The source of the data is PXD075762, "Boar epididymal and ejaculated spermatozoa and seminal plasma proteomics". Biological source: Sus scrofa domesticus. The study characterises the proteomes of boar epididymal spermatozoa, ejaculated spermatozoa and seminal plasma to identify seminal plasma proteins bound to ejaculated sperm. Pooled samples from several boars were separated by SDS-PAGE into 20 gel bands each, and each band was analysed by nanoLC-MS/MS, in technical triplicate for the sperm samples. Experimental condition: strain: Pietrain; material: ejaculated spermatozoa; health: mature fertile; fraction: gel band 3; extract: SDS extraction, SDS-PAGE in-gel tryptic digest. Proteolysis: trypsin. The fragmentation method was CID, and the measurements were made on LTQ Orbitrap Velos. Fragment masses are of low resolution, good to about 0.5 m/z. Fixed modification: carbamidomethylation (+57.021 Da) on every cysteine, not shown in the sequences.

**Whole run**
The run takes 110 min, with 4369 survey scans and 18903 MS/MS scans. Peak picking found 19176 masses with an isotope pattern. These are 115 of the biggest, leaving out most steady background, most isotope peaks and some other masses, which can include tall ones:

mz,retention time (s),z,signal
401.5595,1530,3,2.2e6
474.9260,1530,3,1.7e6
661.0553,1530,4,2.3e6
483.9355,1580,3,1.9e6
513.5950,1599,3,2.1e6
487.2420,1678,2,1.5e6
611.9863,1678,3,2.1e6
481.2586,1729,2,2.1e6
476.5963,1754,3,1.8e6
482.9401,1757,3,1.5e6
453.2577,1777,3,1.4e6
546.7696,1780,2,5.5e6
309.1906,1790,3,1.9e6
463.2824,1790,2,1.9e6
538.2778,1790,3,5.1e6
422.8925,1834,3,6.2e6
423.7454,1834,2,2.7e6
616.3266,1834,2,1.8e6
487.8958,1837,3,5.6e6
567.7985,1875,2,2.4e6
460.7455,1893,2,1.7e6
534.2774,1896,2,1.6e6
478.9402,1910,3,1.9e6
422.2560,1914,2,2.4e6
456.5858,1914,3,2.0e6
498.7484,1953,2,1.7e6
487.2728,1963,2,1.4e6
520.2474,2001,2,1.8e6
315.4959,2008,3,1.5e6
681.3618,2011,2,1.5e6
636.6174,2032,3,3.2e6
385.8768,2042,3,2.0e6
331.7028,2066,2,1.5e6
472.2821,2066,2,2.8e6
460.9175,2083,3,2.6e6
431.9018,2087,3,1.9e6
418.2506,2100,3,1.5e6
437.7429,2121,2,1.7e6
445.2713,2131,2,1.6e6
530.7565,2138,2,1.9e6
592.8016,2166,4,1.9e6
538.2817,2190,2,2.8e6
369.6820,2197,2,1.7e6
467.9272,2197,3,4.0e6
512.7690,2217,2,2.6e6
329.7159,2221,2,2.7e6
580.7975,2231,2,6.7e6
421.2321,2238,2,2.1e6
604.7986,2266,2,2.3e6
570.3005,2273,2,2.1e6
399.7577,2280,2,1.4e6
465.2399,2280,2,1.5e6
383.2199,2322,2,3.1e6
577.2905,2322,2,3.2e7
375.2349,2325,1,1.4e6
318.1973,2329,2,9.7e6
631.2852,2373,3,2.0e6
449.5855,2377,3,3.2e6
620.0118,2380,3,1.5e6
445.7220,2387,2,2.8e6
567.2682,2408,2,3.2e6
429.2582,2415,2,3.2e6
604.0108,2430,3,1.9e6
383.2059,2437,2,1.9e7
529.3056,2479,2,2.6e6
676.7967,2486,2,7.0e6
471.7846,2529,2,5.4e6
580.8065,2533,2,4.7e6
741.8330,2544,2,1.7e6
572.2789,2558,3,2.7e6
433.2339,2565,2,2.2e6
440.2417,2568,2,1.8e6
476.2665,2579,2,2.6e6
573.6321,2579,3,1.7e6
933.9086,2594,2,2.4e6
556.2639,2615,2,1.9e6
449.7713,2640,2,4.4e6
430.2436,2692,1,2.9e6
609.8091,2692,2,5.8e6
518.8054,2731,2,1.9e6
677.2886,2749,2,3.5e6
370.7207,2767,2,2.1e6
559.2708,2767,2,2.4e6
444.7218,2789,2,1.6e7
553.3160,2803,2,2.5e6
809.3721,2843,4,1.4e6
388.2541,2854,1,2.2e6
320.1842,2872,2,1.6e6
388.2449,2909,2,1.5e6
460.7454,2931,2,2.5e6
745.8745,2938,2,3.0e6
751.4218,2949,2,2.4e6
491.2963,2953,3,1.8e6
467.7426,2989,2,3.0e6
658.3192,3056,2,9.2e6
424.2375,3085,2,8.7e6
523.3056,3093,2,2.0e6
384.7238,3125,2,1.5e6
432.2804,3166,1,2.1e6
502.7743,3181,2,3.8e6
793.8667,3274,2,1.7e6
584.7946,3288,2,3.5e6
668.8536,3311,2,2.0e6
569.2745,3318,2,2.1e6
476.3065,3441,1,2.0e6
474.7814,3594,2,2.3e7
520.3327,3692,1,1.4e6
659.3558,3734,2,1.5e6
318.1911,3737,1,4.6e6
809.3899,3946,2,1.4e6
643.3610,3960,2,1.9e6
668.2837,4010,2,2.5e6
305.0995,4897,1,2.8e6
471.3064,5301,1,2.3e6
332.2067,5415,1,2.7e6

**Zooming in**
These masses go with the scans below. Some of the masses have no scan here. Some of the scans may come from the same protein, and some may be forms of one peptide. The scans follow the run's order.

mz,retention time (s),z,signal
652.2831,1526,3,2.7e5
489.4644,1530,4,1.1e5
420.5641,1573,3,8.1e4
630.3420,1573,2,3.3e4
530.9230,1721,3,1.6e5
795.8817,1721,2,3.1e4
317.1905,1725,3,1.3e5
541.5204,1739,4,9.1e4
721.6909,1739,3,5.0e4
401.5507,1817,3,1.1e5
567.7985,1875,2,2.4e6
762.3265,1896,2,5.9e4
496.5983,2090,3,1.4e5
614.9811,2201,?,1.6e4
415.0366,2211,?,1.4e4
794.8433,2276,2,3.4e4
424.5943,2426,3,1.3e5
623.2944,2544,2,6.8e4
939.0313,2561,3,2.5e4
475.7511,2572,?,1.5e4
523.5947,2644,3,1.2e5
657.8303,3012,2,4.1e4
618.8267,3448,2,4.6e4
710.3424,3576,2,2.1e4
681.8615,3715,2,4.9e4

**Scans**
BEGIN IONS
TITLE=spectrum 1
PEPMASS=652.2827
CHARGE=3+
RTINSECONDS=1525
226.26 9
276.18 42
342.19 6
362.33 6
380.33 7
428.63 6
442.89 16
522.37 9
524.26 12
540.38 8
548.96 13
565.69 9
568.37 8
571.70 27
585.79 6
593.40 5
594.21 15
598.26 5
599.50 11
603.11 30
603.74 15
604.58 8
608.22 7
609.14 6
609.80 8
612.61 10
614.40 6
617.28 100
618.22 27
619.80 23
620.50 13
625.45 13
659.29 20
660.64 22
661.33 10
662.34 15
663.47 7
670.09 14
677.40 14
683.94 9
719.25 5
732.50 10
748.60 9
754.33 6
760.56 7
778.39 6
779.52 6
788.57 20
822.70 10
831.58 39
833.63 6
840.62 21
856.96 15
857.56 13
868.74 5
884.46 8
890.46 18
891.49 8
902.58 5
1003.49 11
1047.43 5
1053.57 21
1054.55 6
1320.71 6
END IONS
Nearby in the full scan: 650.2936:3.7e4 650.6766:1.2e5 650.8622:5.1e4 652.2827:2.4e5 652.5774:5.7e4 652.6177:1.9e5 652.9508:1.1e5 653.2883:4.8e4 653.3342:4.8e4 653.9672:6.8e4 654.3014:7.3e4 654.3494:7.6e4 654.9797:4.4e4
Leading candidate: EIHCHPQYGTDPEDTR
Assignment confidence: confident
Peak annotations:
m/z 276.18: y2
m/z 617.28: y5
m/z 732.50: y6
m/z 833.63: y7
m/z 890.46: y8
m/z 1053.57: y9
m/z 788.57: y13(2+)
m/z 856.96: y14(2+)
m/z 571.70: y14(3+)
m/z 380.33: b3
m/z 540.38: b4
m/z 677.40: b5
m/z 902.58: b7
m/z 612.61: b10(2+)
m/z 670.09: b11(2+)
m/z 840.62: b14(2+)
m/z 362.33: b3-H2O
m/z 659.29: b5-H2O
m/z 884.46: b7-H2O
m/z 1047.43: b8-H2O
m/z 524.26: b8-H2O(2+)
m/z 1320.71: b11-H2O
m/z 831.58: b14-H2O(2+)
m/z 522.37: b4-H2O or b13(3+)
m/z 618.22: y5 M+1
m/z 891.49: y8 M+1
m/z 1054.55: y9 M+1

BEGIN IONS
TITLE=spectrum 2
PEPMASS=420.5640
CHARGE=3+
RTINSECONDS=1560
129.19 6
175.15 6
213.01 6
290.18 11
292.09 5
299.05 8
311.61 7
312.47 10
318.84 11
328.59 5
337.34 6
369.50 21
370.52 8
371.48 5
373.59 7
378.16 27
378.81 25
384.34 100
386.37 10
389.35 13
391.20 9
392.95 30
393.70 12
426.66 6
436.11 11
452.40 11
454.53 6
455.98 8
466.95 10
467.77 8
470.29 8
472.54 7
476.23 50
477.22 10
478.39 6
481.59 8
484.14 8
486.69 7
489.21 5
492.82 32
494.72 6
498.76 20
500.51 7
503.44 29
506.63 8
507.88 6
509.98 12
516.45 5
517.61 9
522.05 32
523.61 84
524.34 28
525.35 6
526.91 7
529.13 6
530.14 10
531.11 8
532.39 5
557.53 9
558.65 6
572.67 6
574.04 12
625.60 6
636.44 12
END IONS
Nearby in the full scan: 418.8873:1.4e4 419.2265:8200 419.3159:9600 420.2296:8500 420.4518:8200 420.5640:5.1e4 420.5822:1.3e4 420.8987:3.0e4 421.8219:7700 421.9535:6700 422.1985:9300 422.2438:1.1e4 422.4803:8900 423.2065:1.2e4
Leading candidate: KPLIATCSVDR
Assignment confidence: confident
Peak annotations:
m/z 175.15: y1
m/z 290.18: y2
m/z 389.35: y3
m/z 476.23: y4
m/z 636.44: y5
m/z 318.84: y5(2+)
m/z 369.50: y6(2+)
m/z 452.40: b4
m/z 523.61: b5
m/z 392.95: b7(2+)
m/z 477.22: y4 M+1

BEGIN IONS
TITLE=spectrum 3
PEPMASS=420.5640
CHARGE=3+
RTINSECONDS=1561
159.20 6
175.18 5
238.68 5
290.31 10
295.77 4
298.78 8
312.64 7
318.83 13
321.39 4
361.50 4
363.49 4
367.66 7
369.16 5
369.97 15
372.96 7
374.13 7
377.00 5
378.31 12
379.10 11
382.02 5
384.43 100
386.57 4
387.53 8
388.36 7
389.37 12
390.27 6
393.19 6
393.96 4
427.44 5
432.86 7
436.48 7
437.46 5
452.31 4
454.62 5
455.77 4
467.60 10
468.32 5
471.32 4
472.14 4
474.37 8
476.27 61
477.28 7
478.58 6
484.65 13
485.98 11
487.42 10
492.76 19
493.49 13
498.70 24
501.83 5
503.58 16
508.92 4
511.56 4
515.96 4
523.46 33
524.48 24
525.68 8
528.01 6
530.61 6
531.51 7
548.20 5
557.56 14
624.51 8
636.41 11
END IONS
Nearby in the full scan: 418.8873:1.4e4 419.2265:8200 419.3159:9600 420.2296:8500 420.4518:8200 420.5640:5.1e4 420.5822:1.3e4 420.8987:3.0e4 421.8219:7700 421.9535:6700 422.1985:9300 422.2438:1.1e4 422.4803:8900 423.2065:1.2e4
The same precursor as scan 2 and at about the same time. Recurring here: scan 2's b5, y1, y2, y3, y4, y5 and y5(2+).
Leading candidate: KPLIATCSVDR
Assignment confidence: confident
Peak annotations:
m/z 175.18: y1
m/z 290.31: y2
m/z 389.37: y3
m/z 476.27: y4
m/z 636.41: y5
m/z 318.83: y5(2+)
m/z 523.46: b5
m/z 624.51: b6
m/z 485.98: b9(2+)
m/z 557.56: y10-H2O(2+)
m/z 477.28: y4 M+1

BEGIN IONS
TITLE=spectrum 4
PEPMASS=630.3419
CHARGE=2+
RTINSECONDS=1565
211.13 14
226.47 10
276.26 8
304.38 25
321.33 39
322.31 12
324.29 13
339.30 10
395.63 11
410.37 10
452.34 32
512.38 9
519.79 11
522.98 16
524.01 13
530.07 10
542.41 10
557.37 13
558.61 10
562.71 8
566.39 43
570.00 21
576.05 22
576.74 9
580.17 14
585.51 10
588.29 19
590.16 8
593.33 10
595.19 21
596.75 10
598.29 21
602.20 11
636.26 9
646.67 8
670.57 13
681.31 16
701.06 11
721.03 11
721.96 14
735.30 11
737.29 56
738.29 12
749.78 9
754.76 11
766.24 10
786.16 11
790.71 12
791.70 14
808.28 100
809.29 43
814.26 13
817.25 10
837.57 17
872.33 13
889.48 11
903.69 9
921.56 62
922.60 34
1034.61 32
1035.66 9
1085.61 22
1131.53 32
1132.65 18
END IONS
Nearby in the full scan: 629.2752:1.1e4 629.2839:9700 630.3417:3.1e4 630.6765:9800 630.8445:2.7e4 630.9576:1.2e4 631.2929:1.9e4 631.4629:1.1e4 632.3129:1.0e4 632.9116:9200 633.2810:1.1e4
Leading candidate: KPLIATCSVDR
Assignment confidence: confident
Peak annotations:
m/z 636.26: y5
m/z 737.29: y6
m/z 808.28: y7
m/z 921.56: y8
m/z 1034.61: y9
m/z 1131.53: y10
m/z 566.39: y10(2+)
m/z 339.30: b3
m/z 452.34: b4
m/z 1085.61: b10
m/z 321.33: b3-H2O
m/z 738.29: y6 M+1
m/z 809.29: y7 M+1
m/z 922.60: y8 M+1
m/z 1035.66: y9 M+1
m/z 1132.65: y10 M+1

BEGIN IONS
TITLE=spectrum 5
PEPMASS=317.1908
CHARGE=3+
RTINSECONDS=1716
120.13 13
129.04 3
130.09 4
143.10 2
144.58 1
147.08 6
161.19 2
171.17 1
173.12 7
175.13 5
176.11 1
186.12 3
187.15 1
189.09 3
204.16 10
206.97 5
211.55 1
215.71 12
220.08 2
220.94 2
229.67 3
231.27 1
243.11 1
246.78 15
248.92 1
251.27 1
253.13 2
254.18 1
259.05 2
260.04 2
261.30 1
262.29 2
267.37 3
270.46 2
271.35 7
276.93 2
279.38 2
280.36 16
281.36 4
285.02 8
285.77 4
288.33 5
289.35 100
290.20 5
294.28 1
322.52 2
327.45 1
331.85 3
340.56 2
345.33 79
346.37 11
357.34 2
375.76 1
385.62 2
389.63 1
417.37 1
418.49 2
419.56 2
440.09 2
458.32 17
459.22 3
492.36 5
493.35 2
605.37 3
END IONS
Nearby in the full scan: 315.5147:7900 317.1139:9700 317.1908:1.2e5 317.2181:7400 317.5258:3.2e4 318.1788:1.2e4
Leading candidate: LRSTFGLR
Assignment confidence: confident
Peak annotations:
m/z 175.13: y1
m/z 345.33: y3
m/z 492.36: y4
m/z 246.78: y4(2+)
m/z 458.32: b4
m/z 229.67: b4(2+)
m/z 605.37: b5
m/z 120.13: immonium F
m/z 459.22: b4 M+1
m/z 493.35: y4 M+1

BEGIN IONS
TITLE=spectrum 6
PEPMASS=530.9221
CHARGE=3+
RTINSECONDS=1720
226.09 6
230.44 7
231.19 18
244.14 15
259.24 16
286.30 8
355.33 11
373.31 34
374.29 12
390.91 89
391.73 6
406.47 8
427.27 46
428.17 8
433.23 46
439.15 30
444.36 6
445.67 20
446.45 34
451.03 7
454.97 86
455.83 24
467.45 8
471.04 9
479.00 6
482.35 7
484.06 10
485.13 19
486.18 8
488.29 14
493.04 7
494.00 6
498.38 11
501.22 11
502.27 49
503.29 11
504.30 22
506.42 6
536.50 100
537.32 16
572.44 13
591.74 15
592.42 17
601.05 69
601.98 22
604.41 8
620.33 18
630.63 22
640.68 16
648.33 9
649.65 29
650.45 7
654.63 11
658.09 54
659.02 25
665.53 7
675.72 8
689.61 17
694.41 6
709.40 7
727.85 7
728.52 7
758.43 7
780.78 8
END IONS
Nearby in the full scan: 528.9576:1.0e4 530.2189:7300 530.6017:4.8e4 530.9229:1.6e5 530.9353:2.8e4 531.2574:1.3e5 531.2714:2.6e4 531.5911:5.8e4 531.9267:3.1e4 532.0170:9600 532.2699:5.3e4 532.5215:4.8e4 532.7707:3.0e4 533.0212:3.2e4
Leading candidate: EFNEYQAHAGPVTK
Assignment confidence: confident
Peak annotations:
m/z 444.36: y4
m/z 501.22: y5
m/z 572.44: y6
m/z 709.40: y7
m/z 355.33: y7(2+)
m/z 390.91: y8(2+)
m/z 454.97: y9(2+)
m/z 536.50: y10(2+)
m/z 601.05: y11(2+)
m/z 658.09: y12(2+)
m/z 439.15: y12(3+)

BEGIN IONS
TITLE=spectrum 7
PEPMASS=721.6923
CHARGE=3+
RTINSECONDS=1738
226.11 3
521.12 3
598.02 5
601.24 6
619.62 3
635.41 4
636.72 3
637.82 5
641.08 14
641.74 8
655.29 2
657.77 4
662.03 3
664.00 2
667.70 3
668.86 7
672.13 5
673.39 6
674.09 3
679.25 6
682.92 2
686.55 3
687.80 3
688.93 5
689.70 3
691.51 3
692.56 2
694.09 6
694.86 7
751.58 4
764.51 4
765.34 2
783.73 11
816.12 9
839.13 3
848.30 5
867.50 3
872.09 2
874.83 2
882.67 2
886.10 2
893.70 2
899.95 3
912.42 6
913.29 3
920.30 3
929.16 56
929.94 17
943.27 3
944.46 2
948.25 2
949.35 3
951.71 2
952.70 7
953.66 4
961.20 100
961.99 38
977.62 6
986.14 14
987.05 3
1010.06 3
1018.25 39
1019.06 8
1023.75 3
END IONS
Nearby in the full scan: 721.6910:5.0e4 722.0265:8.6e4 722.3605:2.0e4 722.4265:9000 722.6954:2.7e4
Leading candidate: KNPEEM(ox)QRLQEYNAQLR
Assignment confidence: confident
Peak annotations:
m/z 601.24: y5
m/z 764.51: y6
m/z 783.73: y12(2+)
m/z 912.42: y14(2+)
m/z 961.20: y15(2+)
m/z 641.08: y15(3+)
m/z 1018.25: y16(2+)
m/z 986.14: b16-H2O(2+)
m/z 765.34: y6 M+1

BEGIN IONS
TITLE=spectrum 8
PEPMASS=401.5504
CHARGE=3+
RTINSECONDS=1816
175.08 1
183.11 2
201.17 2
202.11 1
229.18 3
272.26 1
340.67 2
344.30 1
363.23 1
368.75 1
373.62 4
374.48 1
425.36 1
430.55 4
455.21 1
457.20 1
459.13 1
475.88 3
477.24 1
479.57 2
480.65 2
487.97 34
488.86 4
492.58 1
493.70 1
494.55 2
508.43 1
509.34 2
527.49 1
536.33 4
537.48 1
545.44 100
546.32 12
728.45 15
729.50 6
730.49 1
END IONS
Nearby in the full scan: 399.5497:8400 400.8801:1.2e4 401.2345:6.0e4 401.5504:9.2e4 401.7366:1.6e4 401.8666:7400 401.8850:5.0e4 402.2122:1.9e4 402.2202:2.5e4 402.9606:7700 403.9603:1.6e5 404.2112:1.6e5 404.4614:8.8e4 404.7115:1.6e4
Leading candidate: IDDLLDKQSR
Assignment confidence: probable
Peak annotations:
m/z 373.62: y6(2+)
m/z 430.55: y7(2+)
m/z 487.97: y8(2+)
m/z 545.44: y9(2+)
m/z 229.18: b2
m/z 728.45: y6-H2O
m/z 536.33: y9-H2O(2+)
m/z 201.17: a2
m/z 729.50: y6-H2O M+1

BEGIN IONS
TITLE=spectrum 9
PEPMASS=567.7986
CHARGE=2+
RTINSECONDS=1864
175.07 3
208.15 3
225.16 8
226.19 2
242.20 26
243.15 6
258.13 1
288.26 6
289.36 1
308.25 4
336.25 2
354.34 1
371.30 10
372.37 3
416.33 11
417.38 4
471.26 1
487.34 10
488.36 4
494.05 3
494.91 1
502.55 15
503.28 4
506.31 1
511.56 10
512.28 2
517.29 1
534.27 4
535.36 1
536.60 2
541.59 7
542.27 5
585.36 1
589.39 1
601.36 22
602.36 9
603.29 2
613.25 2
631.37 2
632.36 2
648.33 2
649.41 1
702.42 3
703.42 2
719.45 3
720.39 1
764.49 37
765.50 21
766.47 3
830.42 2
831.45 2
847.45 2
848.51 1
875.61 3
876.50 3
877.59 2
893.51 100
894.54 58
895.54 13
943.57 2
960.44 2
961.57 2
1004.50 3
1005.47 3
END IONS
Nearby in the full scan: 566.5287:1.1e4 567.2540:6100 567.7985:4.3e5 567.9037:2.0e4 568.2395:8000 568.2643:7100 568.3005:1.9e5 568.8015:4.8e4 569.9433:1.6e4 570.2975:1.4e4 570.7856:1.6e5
Leading candidate: LQEYNAQLR
Assignment confidence: confident
Peak annotations:
m/z 175.07: y1
m/z 288.26: y2
m/z 416.33: y3
m/z 487.34: y4
m/z 601.36: y5
m/z 764.49: y6
m/z 893.51: y7
m/z 511.56: y8(2+)
m/z 242.20: b2
m/z 371.30: b3
m/z 534.27: b4
m/z 648.33: b5
m/z 719.45: b6
m/z 847.45: b7
m/z 960.44: b8
m/z 875.61: y7-H2O
m/z 1004.50: y8-NH3
m/z 502.55: y8-H2O(2+)
m/z 225.16: b2-NH3
m/z 702.42: b6-NH3
m/z 372.37: b3 M+1
m/z 417.38: y3 M+1
m/z 488.36: y4 M+1
m/z 535.36: b4 M+1
m/z 602.36: y5 M+1
m/z 703.42: b6-NH3 M+1
m/z 720.39: b6 M+1
m/z 765.50: y6 M+1
m/z 848.51: b7 M+1
m/z 894.54: y7 M+1
m/z 961.57: b8 M+1
m/z 1005.47: y8-NH3 M+1

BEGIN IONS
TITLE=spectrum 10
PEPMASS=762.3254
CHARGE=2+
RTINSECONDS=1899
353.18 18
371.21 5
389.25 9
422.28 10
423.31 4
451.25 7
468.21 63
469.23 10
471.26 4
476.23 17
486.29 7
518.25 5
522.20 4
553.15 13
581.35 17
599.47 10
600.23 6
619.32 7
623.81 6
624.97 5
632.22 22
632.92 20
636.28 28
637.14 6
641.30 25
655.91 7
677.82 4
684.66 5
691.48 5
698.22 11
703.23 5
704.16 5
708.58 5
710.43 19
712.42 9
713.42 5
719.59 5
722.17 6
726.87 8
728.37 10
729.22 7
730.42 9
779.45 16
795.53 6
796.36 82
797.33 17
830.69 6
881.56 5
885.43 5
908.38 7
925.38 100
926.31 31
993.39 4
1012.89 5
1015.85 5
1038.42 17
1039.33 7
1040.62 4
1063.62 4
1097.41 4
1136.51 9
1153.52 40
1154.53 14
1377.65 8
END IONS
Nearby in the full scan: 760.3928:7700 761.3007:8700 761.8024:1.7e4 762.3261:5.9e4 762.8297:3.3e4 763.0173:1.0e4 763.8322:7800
Leading candidate: ELQDLECCSNQK
Assignment confidence: confident
Peak annotations:
m/z 389.25: y3
m/z 476.23: y4
m/z 636.28: y5
m/z 796.36: y6
m/z 925.38: y7
m/z 1038.42: y8
m/z 1153.52: y9
m/z 641.30: y10(2+)
m/z 486.29: b4
m/z 599.47: b5
m/z 728.37: b6
m/z 619.32: y5-NH3
m/z 908.38: y7-NH3
m/z 1136.51: y9-NH3
m/z 353.18: b3-H2O
m/z 468.21: b4-H2O
m/z 581.35: b5-H2O
m/z 710.43: b6-H2O
m/z 637.14: y5 M+1
m/z 797.33: y6 M+1
m/z 926.31: y7 M+1
m/z 1039.33: y8 M+1
m/z 1154.53: y9 M+1

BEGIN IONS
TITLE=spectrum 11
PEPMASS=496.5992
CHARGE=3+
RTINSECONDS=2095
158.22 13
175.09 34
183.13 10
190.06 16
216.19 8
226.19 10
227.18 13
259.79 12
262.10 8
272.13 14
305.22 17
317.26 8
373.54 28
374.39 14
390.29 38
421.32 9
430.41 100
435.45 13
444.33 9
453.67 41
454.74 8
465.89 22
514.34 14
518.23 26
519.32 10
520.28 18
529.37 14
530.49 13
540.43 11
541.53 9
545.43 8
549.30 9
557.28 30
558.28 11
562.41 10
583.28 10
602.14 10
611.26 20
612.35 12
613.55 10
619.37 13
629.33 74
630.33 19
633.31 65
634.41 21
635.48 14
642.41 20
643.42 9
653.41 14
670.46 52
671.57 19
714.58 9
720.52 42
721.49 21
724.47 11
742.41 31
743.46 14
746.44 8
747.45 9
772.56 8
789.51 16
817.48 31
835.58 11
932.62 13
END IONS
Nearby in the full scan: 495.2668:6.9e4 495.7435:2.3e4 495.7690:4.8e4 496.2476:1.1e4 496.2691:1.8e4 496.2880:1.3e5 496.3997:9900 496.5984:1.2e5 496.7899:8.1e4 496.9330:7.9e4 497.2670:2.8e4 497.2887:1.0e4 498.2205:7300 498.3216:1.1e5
Relative to scan 8, this peptide measures about 285.15 Da heavier. Recurring here: that scan's y7(2+) and y9(2+). Moved by the same mass: that scan's b2 to 514.34 (b4 here).
Leading candidate: ERIDDLLDKQSR
Assignment confidence: confident
Peak annotations:
m/z 175.09: y1
m/z 262.10: y2
m/z 390.29: y3
m/z 518.23: y4
m/z 633.31: y5
m/z 746.44: y6
m/z 430.41: y7(2+)
m/z 545.43: y9(2+)
m/z 602.14: y10(2+)
m/z 453.67: y11(3+)
m/z 514.34: b4
m/z 629.33: b5
m/z 742.41: b6
m/z 519.32: y4 M+1
m/z 630.33: b5 M+1
m/z 634.41: y5 M+1
m/z 743.46: b6 M+1

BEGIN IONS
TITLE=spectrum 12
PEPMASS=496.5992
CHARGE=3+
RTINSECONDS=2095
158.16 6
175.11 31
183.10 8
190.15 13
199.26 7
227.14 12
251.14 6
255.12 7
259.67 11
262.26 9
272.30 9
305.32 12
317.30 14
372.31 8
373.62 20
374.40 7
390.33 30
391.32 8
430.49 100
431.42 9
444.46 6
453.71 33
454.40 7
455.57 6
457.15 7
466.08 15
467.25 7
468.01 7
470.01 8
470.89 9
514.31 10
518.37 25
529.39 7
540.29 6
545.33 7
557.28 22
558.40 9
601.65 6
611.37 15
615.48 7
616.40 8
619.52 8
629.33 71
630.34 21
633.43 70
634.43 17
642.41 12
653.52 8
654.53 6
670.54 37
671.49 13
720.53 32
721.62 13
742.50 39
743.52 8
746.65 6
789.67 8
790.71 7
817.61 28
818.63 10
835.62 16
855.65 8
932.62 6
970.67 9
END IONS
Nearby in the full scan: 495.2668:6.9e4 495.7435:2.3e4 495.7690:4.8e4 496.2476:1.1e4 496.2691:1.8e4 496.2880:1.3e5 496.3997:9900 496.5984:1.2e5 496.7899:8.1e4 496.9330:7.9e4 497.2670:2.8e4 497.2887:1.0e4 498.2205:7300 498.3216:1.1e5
Same precursor as scan 11 and at about the same time. The peaks in common include that scan's y1, y2, y3, y4, y5, y7(2+), y9(2+) and y11(3+).
Leading candidate: ERIDDLLDKQSR
Assignment confidence: confident
Peak annotations:
m/z 175.11: y1
m/z 262.26: y2
m/z 390.33: y3
m/z 518.37: y4
m/z 633.43: y5
m/z 317.30: y5(2+)
m/z 430.49: y7(2+)
m/z 545.33: y9(2+)
m/z 453.71: y11(3+)
m/z 514.31: b4
m/z 629.33: b5
m/z 742.50: b6
m/z 855.65: b7
m/z 970.67: b8
m/z 158.16: y1-NH3
m/z 615.48: y5-H2O
m/z 616.40: y5-NH3
m/z 611.37: b5-H2O
m/z 391.32: y3 M+1
m/z 630.34: b5 M+1
m/z 634.43: y5 M+1
m/z 743.52: b6 M+1

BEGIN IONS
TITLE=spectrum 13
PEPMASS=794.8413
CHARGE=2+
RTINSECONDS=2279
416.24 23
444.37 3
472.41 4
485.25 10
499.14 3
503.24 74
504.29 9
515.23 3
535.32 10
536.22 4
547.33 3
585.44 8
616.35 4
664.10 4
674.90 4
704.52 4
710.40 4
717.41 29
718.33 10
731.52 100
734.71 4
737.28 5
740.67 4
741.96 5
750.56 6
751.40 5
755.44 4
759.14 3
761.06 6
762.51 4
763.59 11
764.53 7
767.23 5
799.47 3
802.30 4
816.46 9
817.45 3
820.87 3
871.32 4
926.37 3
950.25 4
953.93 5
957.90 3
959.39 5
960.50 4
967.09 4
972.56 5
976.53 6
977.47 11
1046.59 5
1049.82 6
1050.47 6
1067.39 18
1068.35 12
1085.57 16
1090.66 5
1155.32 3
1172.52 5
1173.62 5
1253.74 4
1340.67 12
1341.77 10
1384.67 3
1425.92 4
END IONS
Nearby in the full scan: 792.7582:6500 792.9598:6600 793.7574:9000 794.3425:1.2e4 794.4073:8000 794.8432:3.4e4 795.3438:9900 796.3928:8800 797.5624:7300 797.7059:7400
Leading candidate: SCSYNCVTISPDGK isolated at M+1
Assignment confidence: confident
Peak annotations:
m/z 416.24: y4
m/z 503.24: y5
m/z 616.35: y6
m/z 717.41: y7
m/z 816.46: y8
m/z 976.53: y9
m/z 1090.66: y10
m/z 1253.74: y11
m/z 1340.67: y12
m/z 871.32: b7
m/z 1085.57: b9
m/z 1172.52: b10
m/z 1384.67: b12
m/z 485.25: y5-H2O
m/z 799.47: y8-NH3
m/z 959.39: y9-NH3
m/z 1067.39: b9-H2O
m/z 504.29: y5 M+1
m/z 718.33: y7 M+1
m/z 817.45: y8 M+1
m/z 960.50: y9-NH3 M+1
m/z 1068.35: b9-H2O M+1
m/z 1173.62: b10 M+1
m/z 1341.77: y12 M+1

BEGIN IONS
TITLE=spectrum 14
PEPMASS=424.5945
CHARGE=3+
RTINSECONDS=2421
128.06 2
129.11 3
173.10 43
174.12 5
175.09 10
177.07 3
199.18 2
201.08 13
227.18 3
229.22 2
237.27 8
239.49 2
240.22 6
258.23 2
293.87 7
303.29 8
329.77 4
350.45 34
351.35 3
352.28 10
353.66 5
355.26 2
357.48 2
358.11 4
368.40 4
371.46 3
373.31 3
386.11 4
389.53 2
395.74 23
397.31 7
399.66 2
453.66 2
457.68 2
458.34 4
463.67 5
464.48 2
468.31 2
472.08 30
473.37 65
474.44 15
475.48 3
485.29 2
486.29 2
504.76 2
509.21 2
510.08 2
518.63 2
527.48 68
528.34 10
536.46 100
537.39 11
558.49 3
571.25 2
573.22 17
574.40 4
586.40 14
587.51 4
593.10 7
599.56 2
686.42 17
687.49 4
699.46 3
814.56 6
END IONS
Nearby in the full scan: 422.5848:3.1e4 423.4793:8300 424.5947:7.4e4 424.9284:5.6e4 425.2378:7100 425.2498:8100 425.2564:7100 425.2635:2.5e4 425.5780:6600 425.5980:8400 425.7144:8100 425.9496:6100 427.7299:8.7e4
Leading candidate: SLEKDILGLKR
Assignment confidence: confident
Peak annotations:
m/z 175.09: y1
m/z 303.29: y2
m/z 473.37: y4
m/z 237.27: y4(2+)
m/z 586.40: y5
m/z 293.87: y5(2+)
m/z 699.46: y6
m/z 350.45: y6(2+)
m/z 814.56: y7
m/z 472.08: y8(2+)
m/z 536.46: y9(2+)
m/z 395.74: y10(3+)
m/z 201.08: b2
m/z 458.34: b4
m/z 573.22: b5
m/z 686.42: b6
m/z 485.29: b9(2+)
m/z 527.48: y9-H2O(2+)
m/z 173.10: a2
m/z 474.44: y4 M+1
m/z 574.40: b5 M+1
m/z 587.51: y5 M+1
m/z 687.49: b6 M+1

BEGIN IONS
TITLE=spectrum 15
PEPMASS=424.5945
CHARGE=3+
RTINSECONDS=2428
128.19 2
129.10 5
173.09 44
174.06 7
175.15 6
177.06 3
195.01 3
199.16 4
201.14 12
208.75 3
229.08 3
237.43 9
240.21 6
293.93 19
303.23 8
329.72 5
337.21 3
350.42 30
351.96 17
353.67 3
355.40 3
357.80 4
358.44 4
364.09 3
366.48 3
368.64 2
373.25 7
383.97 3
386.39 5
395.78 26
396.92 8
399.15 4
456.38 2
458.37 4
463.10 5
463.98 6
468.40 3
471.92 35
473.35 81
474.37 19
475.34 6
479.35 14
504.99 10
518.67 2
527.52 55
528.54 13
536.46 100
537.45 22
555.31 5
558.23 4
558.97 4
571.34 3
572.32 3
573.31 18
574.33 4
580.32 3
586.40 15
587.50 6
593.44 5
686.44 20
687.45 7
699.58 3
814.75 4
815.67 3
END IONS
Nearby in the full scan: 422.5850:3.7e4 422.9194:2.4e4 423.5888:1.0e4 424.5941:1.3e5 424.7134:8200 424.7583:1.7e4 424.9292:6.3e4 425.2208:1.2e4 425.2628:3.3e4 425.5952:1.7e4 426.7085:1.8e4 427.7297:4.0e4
The same precursor as scan 14 and at about the same time. Recurring here: that scan's y4(2+), y5, y5(2+), y6, y6(2+), y8(2+), y9(2+) and y10(3+).
Leading candidate: SLEKDILGLKR
Assignment confidence: confident
Peak annotations:
m/z 303.23: y2
m/z 473.35: y4
m/z 237.43: y4(2+)
m/z 586.40: y5
m/z 293.93: y5(2+)
m/z 699.58: y6
m/z 350.42: y6(2+)
m/z 471.92: y8(2+)
m/z 536.46: y9(2+)
m/z 395.78: y10(3+)
m/z 201.14: b2
m/z 458.37: b4
m/z 573.31: b5
m/z 686.44: b6
m/z 527.52: y9-H2O(2+)
m/z 555.31: b5-H2O
m/z 173.09: a2
m/z 474.37: y4 M+1
m/z 574.33: b5 M+1
m/z 587.50: y5 M+1
m/z 687.45: b6 M+1

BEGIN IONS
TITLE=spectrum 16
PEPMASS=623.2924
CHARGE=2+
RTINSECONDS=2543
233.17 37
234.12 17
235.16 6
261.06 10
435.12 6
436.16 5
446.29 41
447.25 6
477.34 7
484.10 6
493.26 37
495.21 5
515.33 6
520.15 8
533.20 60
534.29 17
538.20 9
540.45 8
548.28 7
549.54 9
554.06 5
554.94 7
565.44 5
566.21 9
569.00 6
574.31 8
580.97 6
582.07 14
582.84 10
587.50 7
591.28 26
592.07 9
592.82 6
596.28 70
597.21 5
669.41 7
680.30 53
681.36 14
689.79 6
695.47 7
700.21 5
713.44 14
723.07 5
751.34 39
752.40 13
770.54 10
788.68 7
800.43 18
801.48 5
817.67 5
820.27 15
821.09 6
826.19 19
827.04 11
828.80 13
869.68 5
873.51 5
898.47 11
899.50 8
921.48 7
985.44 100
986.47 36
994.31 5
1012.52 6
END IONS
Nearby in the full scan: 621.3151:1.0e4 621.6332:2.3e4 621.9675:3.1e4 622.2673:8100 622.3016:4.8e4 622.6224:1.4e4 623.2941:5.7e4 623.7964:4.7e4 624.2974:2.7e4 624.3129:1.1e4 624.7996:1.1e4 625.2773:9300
Leading candidate: FISM(ox)AFSPDSK
Assignment confidence: confident
Peak annotations:
m/z 446.29: y4
m/z 533.20: y5
m/z 680.30: y6
m/z 751.34: y7
m/z 898.47: y8
m/z 985.44: y9
m/z 493.26: y9(2+)
m/z 261.06: b2
m/z 495.21: b4
m/z 566.21: b5
m/z 713.44: b6
m/z 800.43: b7
m/z 1012.52: b9
m/z 515.33: y5-H2O
m/z 477.34: b4-H2O
m/z 548.28: b5-H2O
m/z 994.31: b9-H2O
m/z 233.17: a2
m/z 447.25: y4 M+1
m/z 534.29: y5 M+1
m/z 681.36: y6 M+1
m/z 752.40: y7 M+1
m/z 801.48: b7 M+1
m/z 899.50: y8 M+1
m/z 986.47: y9 M+1

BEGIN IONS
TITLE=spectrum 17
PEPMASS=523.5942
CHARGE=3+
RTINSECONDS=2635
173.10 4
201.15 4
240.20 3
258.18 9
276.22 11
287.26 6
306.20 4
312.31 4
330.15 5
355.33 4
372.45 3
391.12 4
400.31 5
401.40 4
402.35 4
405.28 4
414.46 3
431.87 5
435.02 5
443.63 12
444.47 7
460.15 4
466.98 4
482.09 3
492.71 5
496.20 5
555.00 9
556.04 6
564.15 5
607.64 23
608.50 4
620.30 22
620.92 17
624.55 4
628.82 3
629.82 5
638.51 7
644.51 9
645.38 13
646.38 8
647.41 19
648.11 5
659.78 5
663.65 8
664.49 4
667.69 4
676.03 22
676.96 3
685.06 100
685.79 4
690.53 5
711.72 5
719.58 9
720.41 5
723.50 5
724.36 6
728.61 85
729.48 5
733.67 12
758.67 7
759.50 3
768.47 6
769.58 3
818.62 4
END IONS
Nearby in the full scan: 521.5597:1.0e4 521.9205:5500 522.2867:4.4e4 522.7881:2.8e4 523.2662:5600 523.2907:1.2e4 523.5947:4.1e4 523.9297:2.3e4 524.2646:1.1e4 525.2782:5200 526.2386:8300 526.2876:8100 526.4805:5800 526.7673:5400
Leading candidate: LSELQGNHWLDEK
Assignment confidence: confident
Peak annotations:
m/z 276.22: y2
m/z 391.12: y3
m/z 620.30: y10(2+)
m/z 685.06: y11(2+)
m/z 728.61: y12(2+)
m/z 201.15: b2
m/z 330.15: b3
m/z 647.41: b11(2+)
m/z 258.18: y2-H2O
m/z 555.00: y9-H2O(2+)
m/z 676.03: y11-H2O(2+)
m/z 719.58: y12-H2O(2+)
m/z 173.10: a2

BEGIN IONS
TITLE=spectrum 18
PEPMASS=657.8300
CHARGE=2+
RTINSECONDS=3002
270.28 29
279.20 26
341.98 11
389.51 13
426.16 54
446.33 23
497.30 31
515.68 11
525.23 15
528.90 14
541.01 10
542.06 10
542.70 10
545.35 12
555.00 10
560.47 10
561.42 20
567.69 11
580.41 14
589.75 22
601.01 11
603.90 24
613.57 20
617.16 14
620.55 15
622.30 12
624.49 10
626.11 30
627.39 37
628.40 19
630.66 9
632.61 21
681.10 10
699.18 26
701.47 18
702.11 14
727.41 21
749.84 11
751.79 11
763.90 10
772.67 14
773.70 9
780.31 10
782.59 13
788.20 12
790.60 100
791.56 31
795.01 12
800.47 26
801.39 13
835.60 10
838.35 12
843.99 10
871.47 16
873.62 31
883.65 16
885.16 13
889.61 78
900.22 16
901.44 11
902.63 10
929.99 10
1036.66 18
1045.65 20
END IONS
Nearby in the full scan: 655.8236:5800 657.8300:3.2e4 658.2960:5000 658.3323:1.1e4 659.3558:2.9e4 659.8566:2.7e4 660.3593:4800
Leading candidate: M(ox)MFVGTSVGTIR
Assignment confidence: probable
Also possible: MM(ox)FVGTSVGTIR [unlikely]
Localization is not certain.
Peak annotations for the leading candidate:
m/z 446.33: y4
m/z 545.35: y5
m/z 632.61: y6
m/z 790.60: y8
m/z 889.61: y9
m/z 1036.66: y10
m/z 279.20: b2
m/z 426.16: b3
m/z 525.23: b4
m/z 270.28: y2-H2O
m/z 497.30: a4
m/z 791.56: y8 M+1

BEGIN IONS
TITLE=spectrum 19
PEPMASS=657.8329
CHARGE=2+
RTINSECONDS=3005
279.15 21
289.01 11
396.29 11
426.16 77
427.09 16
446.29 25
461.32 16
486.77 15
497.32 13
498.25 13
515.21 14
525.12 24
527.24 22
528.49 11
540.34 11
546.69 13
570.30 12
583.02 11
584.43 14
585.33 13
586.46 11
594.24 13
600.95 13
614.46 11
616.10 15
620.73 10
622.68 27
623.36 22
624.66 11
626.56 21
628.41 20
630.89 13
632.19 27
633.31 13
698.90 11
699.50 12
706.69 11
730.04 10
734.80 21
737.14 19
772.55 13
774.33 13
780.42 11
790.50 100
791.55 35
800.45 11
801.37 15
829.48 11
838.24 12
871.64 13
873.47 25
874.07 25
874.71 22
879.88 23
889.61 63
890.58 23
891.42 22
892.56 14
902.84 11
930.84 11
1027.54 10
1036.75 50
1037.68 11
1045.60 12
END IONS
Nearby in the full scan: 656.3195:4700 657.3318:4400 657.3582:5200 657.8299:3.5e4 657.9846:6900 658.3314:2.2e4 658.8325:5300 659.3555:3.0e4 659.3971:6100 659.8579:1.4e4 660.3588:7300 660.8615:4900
The same precursor as scan 18 and at about the same time. Recurring here: scan 18's b2, b3, b4, y4, y8, y9 and y10.
Leading candidate: M(ox)MFVGTSVGTIR
Assignment confidence: probable
Also possible: MM(ox)FVGTSVGTIR [unlikely]
Localization is not certain.
Peak annotations for the leading candidate:
m/z 446.29: y4
m/z 790.50: y8
m/z 889.61: y9
m/z 1036.75: y10
m/z 584.43: y11(2+)
m/z 279.15: b2
m/z 426.16: b3
m/z 525.12: b4
m/z 1027.54: b10
m/z 497.32: a4
m/z 427.09: b3 M+1
m/z 791.55: y8 M+1
m/z 890.58: y9 M+1
m/z 1037.68: y10 M+1

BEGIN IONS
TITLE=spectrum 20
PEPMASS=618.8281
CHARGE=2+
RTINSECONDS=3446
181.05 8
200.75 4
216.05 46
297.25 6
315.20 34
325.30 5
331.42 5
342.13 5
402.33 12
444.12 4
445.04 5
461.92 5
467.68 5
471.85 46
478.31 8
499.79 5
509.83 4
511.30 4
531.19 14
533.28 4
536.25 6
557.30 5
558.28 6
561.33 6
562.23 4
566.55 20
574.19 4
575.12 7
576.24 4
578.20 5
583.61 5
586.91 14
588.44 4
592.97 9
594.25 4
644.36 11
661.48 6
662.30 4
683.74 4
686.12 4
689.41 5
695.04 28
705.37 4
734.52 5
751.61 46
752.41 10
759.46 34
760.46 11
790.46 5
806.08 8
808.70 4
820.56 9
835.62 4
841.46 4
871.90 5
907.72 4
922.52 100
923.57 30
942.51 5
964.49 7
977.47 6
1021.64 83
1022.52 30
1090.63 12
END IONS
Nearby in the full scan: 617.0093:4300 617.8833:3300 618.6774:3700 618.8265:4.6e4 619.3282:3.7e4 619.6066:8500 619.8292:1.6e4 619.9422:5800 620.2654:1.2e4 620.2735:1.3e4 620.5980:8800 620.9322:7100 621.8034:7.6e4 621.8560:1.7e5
Leading candidate: SQVYDLEAALK
Assignment confidence: confident
Peak annotations:
m/z 331.42: y3
m/z 402.33: y4
m/z 531.19: y5
m/z 644.36: y6
m/z 759.46: y7
m/z 922.52: y8
m/z 461.92: y8(2+)
m/z 1021.64: y9
m/z 216.05: b2
m/z 315.20: b3
m/z 478.31: b4
m/z 977.47: b9
m/z 1090.63: b10
m/z 566.55: y10-H2O(2+)
m/z 297.25: b3-H2O
m/z 689.41: b6-NH3
m/z 760.46: y7 M+1
m/z 923.57: y8 M+1
m/z 1022.52: y9 M+1

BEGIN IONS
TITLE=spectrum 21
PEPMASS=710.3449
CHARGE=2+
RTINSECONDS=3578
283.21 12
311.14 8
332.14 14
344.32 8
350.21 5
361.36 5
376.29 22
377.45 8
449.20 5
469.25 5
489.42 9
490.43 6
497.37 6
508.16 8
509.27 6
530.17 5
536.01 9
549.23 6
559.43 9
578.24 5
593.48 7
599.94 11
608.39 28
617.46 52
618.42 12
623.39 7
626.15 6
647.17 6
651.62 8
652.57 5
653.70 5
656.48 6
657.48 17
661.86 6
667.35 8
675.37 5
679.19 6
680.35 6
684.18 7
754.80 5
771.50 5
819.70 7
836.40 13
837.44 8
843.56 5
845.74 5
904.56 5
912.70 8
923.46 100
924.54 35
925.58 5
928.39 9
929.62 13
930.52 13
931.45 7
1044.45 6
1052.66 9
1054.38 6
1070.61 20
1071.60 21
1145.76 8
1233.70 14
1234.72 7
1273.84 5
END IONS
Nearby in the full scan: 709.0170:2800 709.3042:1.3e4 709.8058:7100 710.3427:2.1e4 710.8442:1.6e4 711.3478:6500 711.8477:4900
Leading candidate: VSYFSEW(diox)ITQK
Assignment confidence: likely
Peak annotations:
m/z 376.29: y3
m/z 489.42: y4
m/z 836.40: y6
m/z 923.46: y7
m/z 1070.61: y8
m/z 536.01: y8(2+)
m/z 1233.70: y9
m/z 617.46: y9(2+)
m/z 350.21: b3
m/z 497.37: b4
m/z 931.45: b7
m/z 1044.45: b8
m/z 1052.66: y8-H2O
m/z 608.39: y9-H2O(2+)
m/z 332.14: b3-H2O
m/z 469.25: a4
m/z 377.45: y3 M+1
m/z 837.44: y6 M+1
m/z 924.54: y7 M+1
m/z 1234.72: y9 M+1

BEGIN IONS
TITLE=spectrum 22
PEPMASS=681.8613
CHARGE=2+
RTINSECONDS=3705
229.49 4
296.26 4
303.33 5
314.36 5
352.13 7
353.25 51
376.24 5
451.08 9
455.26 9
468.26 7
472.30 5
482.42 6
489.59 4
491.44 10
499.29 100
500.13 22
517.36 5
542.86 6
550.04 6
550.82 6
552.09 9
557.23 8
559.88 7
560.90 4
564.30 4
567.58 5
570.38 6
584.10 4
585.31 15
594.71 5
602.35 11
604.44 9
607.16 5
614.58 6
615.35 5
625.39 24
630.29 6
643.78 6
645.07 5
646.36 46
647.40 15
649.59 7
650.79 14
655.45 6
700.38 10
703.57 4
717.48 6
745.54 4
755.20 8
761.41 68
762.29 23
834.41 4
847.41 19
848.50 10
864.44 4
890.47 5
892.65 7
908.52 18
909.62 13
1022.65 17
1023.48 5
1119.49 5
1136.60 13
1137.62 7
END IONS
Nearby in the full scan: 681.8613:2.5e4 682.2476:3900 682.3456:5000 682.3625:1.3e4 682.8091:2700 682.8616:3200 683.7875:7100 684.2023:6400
Leading candidate: ILNNFDFPVQR
Assignment confidence: confident
Peak annotations:
m/z 303.33: y2
m/z 499.29: y4
m/z 646.36: y5
m/z 761.41: y6
m/z 908.52: y7
m/z 1022.65: y8
m/z 1136.60: y9
m/z 625.39: y10(2+)
m/z 455.26: b4
m/z 602.35: b5
m/z 717.48: b6
m/z 864.44: b7
m/z 890.47: y7-H2O
m/z 1119.49: y9-NH3
m/z 585.31: b5-NH3
m/z 700.38: b6-NH3
m/z 847.41: b7-NH3
m/z 500.13: y4 M+1
m/z 647.40: y5 M+1
m/z 762.29: y6 M+1
m/z 848.50: b7-NH3 M+1
m/z 1023.48: y8 M+1
m/z 1137.62: y9 M+1

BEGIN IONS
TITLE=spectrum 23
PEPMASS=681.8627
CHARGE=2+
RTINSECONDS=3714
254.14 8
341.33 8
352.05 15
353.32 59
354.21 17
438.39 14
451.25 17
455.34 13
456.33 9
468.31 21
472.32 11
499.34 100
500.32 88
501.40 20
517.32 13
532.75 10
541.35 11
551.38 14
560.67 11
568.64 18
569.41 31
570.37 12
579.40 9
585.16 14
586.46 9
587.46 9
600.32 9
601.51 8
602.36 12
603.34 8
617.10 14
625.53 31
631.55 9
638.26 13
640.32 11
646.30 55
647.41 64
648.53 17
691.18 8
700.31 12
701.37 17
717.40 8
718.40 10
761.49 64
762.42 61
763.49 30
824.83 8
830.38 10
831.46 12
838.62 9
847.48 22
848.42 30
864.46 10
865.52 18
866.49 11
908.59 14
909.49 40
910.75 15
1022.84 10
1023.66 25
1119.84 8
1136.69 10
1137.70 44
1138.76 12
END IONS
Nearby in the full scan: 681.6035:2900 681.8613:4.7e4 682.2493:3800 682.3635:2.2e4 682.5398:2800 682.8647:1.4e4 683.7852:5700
Same precursor as scan 22 and at about the same time. Shared peaks include that scan's b6, b7, y4, y5, y6, y7, y9 and y10(2+).
Leading candidate: ILNNFDFPVQR
Assignment confidence: confident
Peak annotations:
m/z 499.34: y4
m/z 646.30: y5
m/z 761.49: y6
m/z 908.59: y7
m/z 1136.69: y9
m/z 625.53: y10(2+)
m/z 341.33: b3
m/z 455.34: b4
m/z 602.36: b5
m/z 717.40: b6
m/z 864.46: b7
m/z 438.39: b4-NH3
m/z 700.31: b6-NH3
m/z 847.48: b7-NH3

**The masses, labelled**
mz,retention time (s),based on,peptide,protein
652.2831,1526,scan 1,EIHCHPQYGTDPEDTR,Polycystin family receptor for egg jelly (A0A8D0Z542)
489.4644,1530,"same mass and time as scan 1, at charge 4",EIHCHPQYGTDPEDTR,Polycystin family receptor for egg jelly (A0A8D0Z542)
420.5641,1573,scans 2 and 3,KPLIATCSVDR,Cilia- and flagella-associated protein 57 (A0A480RX35)
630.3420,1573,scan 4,KPLIATCSVDR,Cilia- and flagella-associated protein 57 (A0A480RX35)
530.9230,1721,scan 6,EFNEYQAHAGPVTK,Cilia- and flagella-associated protein 57 (A0A480RX35)
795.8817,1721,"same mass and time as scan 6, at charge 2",EFNEYQAHAGPVTK,Cilia- and flagella-associated protein 57 (A0A480RX35)
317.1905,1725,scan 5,LRSTFGLR,Polycystin family receptor for egg jelly (A0A8D0Z542)
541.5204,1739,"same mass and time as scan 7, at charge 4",KNPEEM(ox)QRLQEYNAQLR,Polycystin family receptor for egg jelly (A0A8D0Z542)
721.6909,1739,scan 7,KNPEEM(ox)QRLQEYNAQLR,Polycystin family receptor for egg jelly (A0A8D0Z542)
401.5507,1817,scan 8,IDDLLDKQSR,Cilia- and flagella-associated protein 57 (A0A480RX35)
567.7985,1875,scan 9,LQEYNAQLR,Polycystin family receptor for egg jelly (A0A8D0Z542)
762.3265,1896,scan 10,ELQDLECCSNQK,Cilia- and flagella-associated protein 57 (A0A480RX35)
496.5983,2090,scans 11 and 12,ERIDDLLDKQSR,Cilia- and flagella-associated protein 57 (A0A480RX35)
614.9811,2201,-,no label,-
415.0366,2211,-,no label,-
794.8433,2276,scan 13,SCSYNCVTISPDGK isolated at M+1,Cilia- and flagella-associated protein 57 (A0A480RX35)
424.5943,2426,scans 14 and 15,SLEKDILGLKR,Cilia- and flagella-associated protein 57 (A0A480RX35)
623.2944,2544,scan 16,FISM(ox)AFSPDSK,Cilia- and flagella-associated protein 57 (A0A480RX35)
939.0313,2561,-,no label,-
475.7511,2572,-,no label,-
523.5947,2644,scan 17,LSELQGNHWLDEK,Polycystin family receptor for egg jelly (A0A8D0Z542)
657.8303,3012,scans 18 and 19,M(ox)MFVGTSVGTIR (site uncertain),Cilia- and flagella-associated protein 57 (A0A480RX35)
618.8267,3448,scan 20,SQVYDLEAALK,Cilia- and flagella-associated protein 57 (A0A480RX35)
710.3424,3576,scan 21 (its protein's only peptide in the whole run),VSYFSEW(diox)ITQK (uncertain),"tryptase (A0A8D1JED9), if the peptide is right (rests on one peptide)"
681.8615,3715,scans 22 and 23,ILNNFDFPVQR,Cilia- and flagella-associated protein 57 (A0A480RX35)

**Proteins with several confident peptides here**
- Scans 1, 5, 7, 9 and 17: 5 peptides of Polycystin family receptor for egg jelly (A0A8D0Z542). These scans cover residues 1668-1684, 1823-1838, 1901-1913 and 2203-2210 of its 2256 residues.
- Scans 2, 3, 4, 6, 8, 10, 11, 12, 13, 14, 15, 16, 18, 19, 20, 22 and 23: 11 peptides of Cilia- and flagella-associated protein 57 (A0A480RX35). These scans cover residues 99-120, 401-411, 554-567, 608-619, 630-643, 764-787, 933-943 and 1156-1166 of its 1262 residues.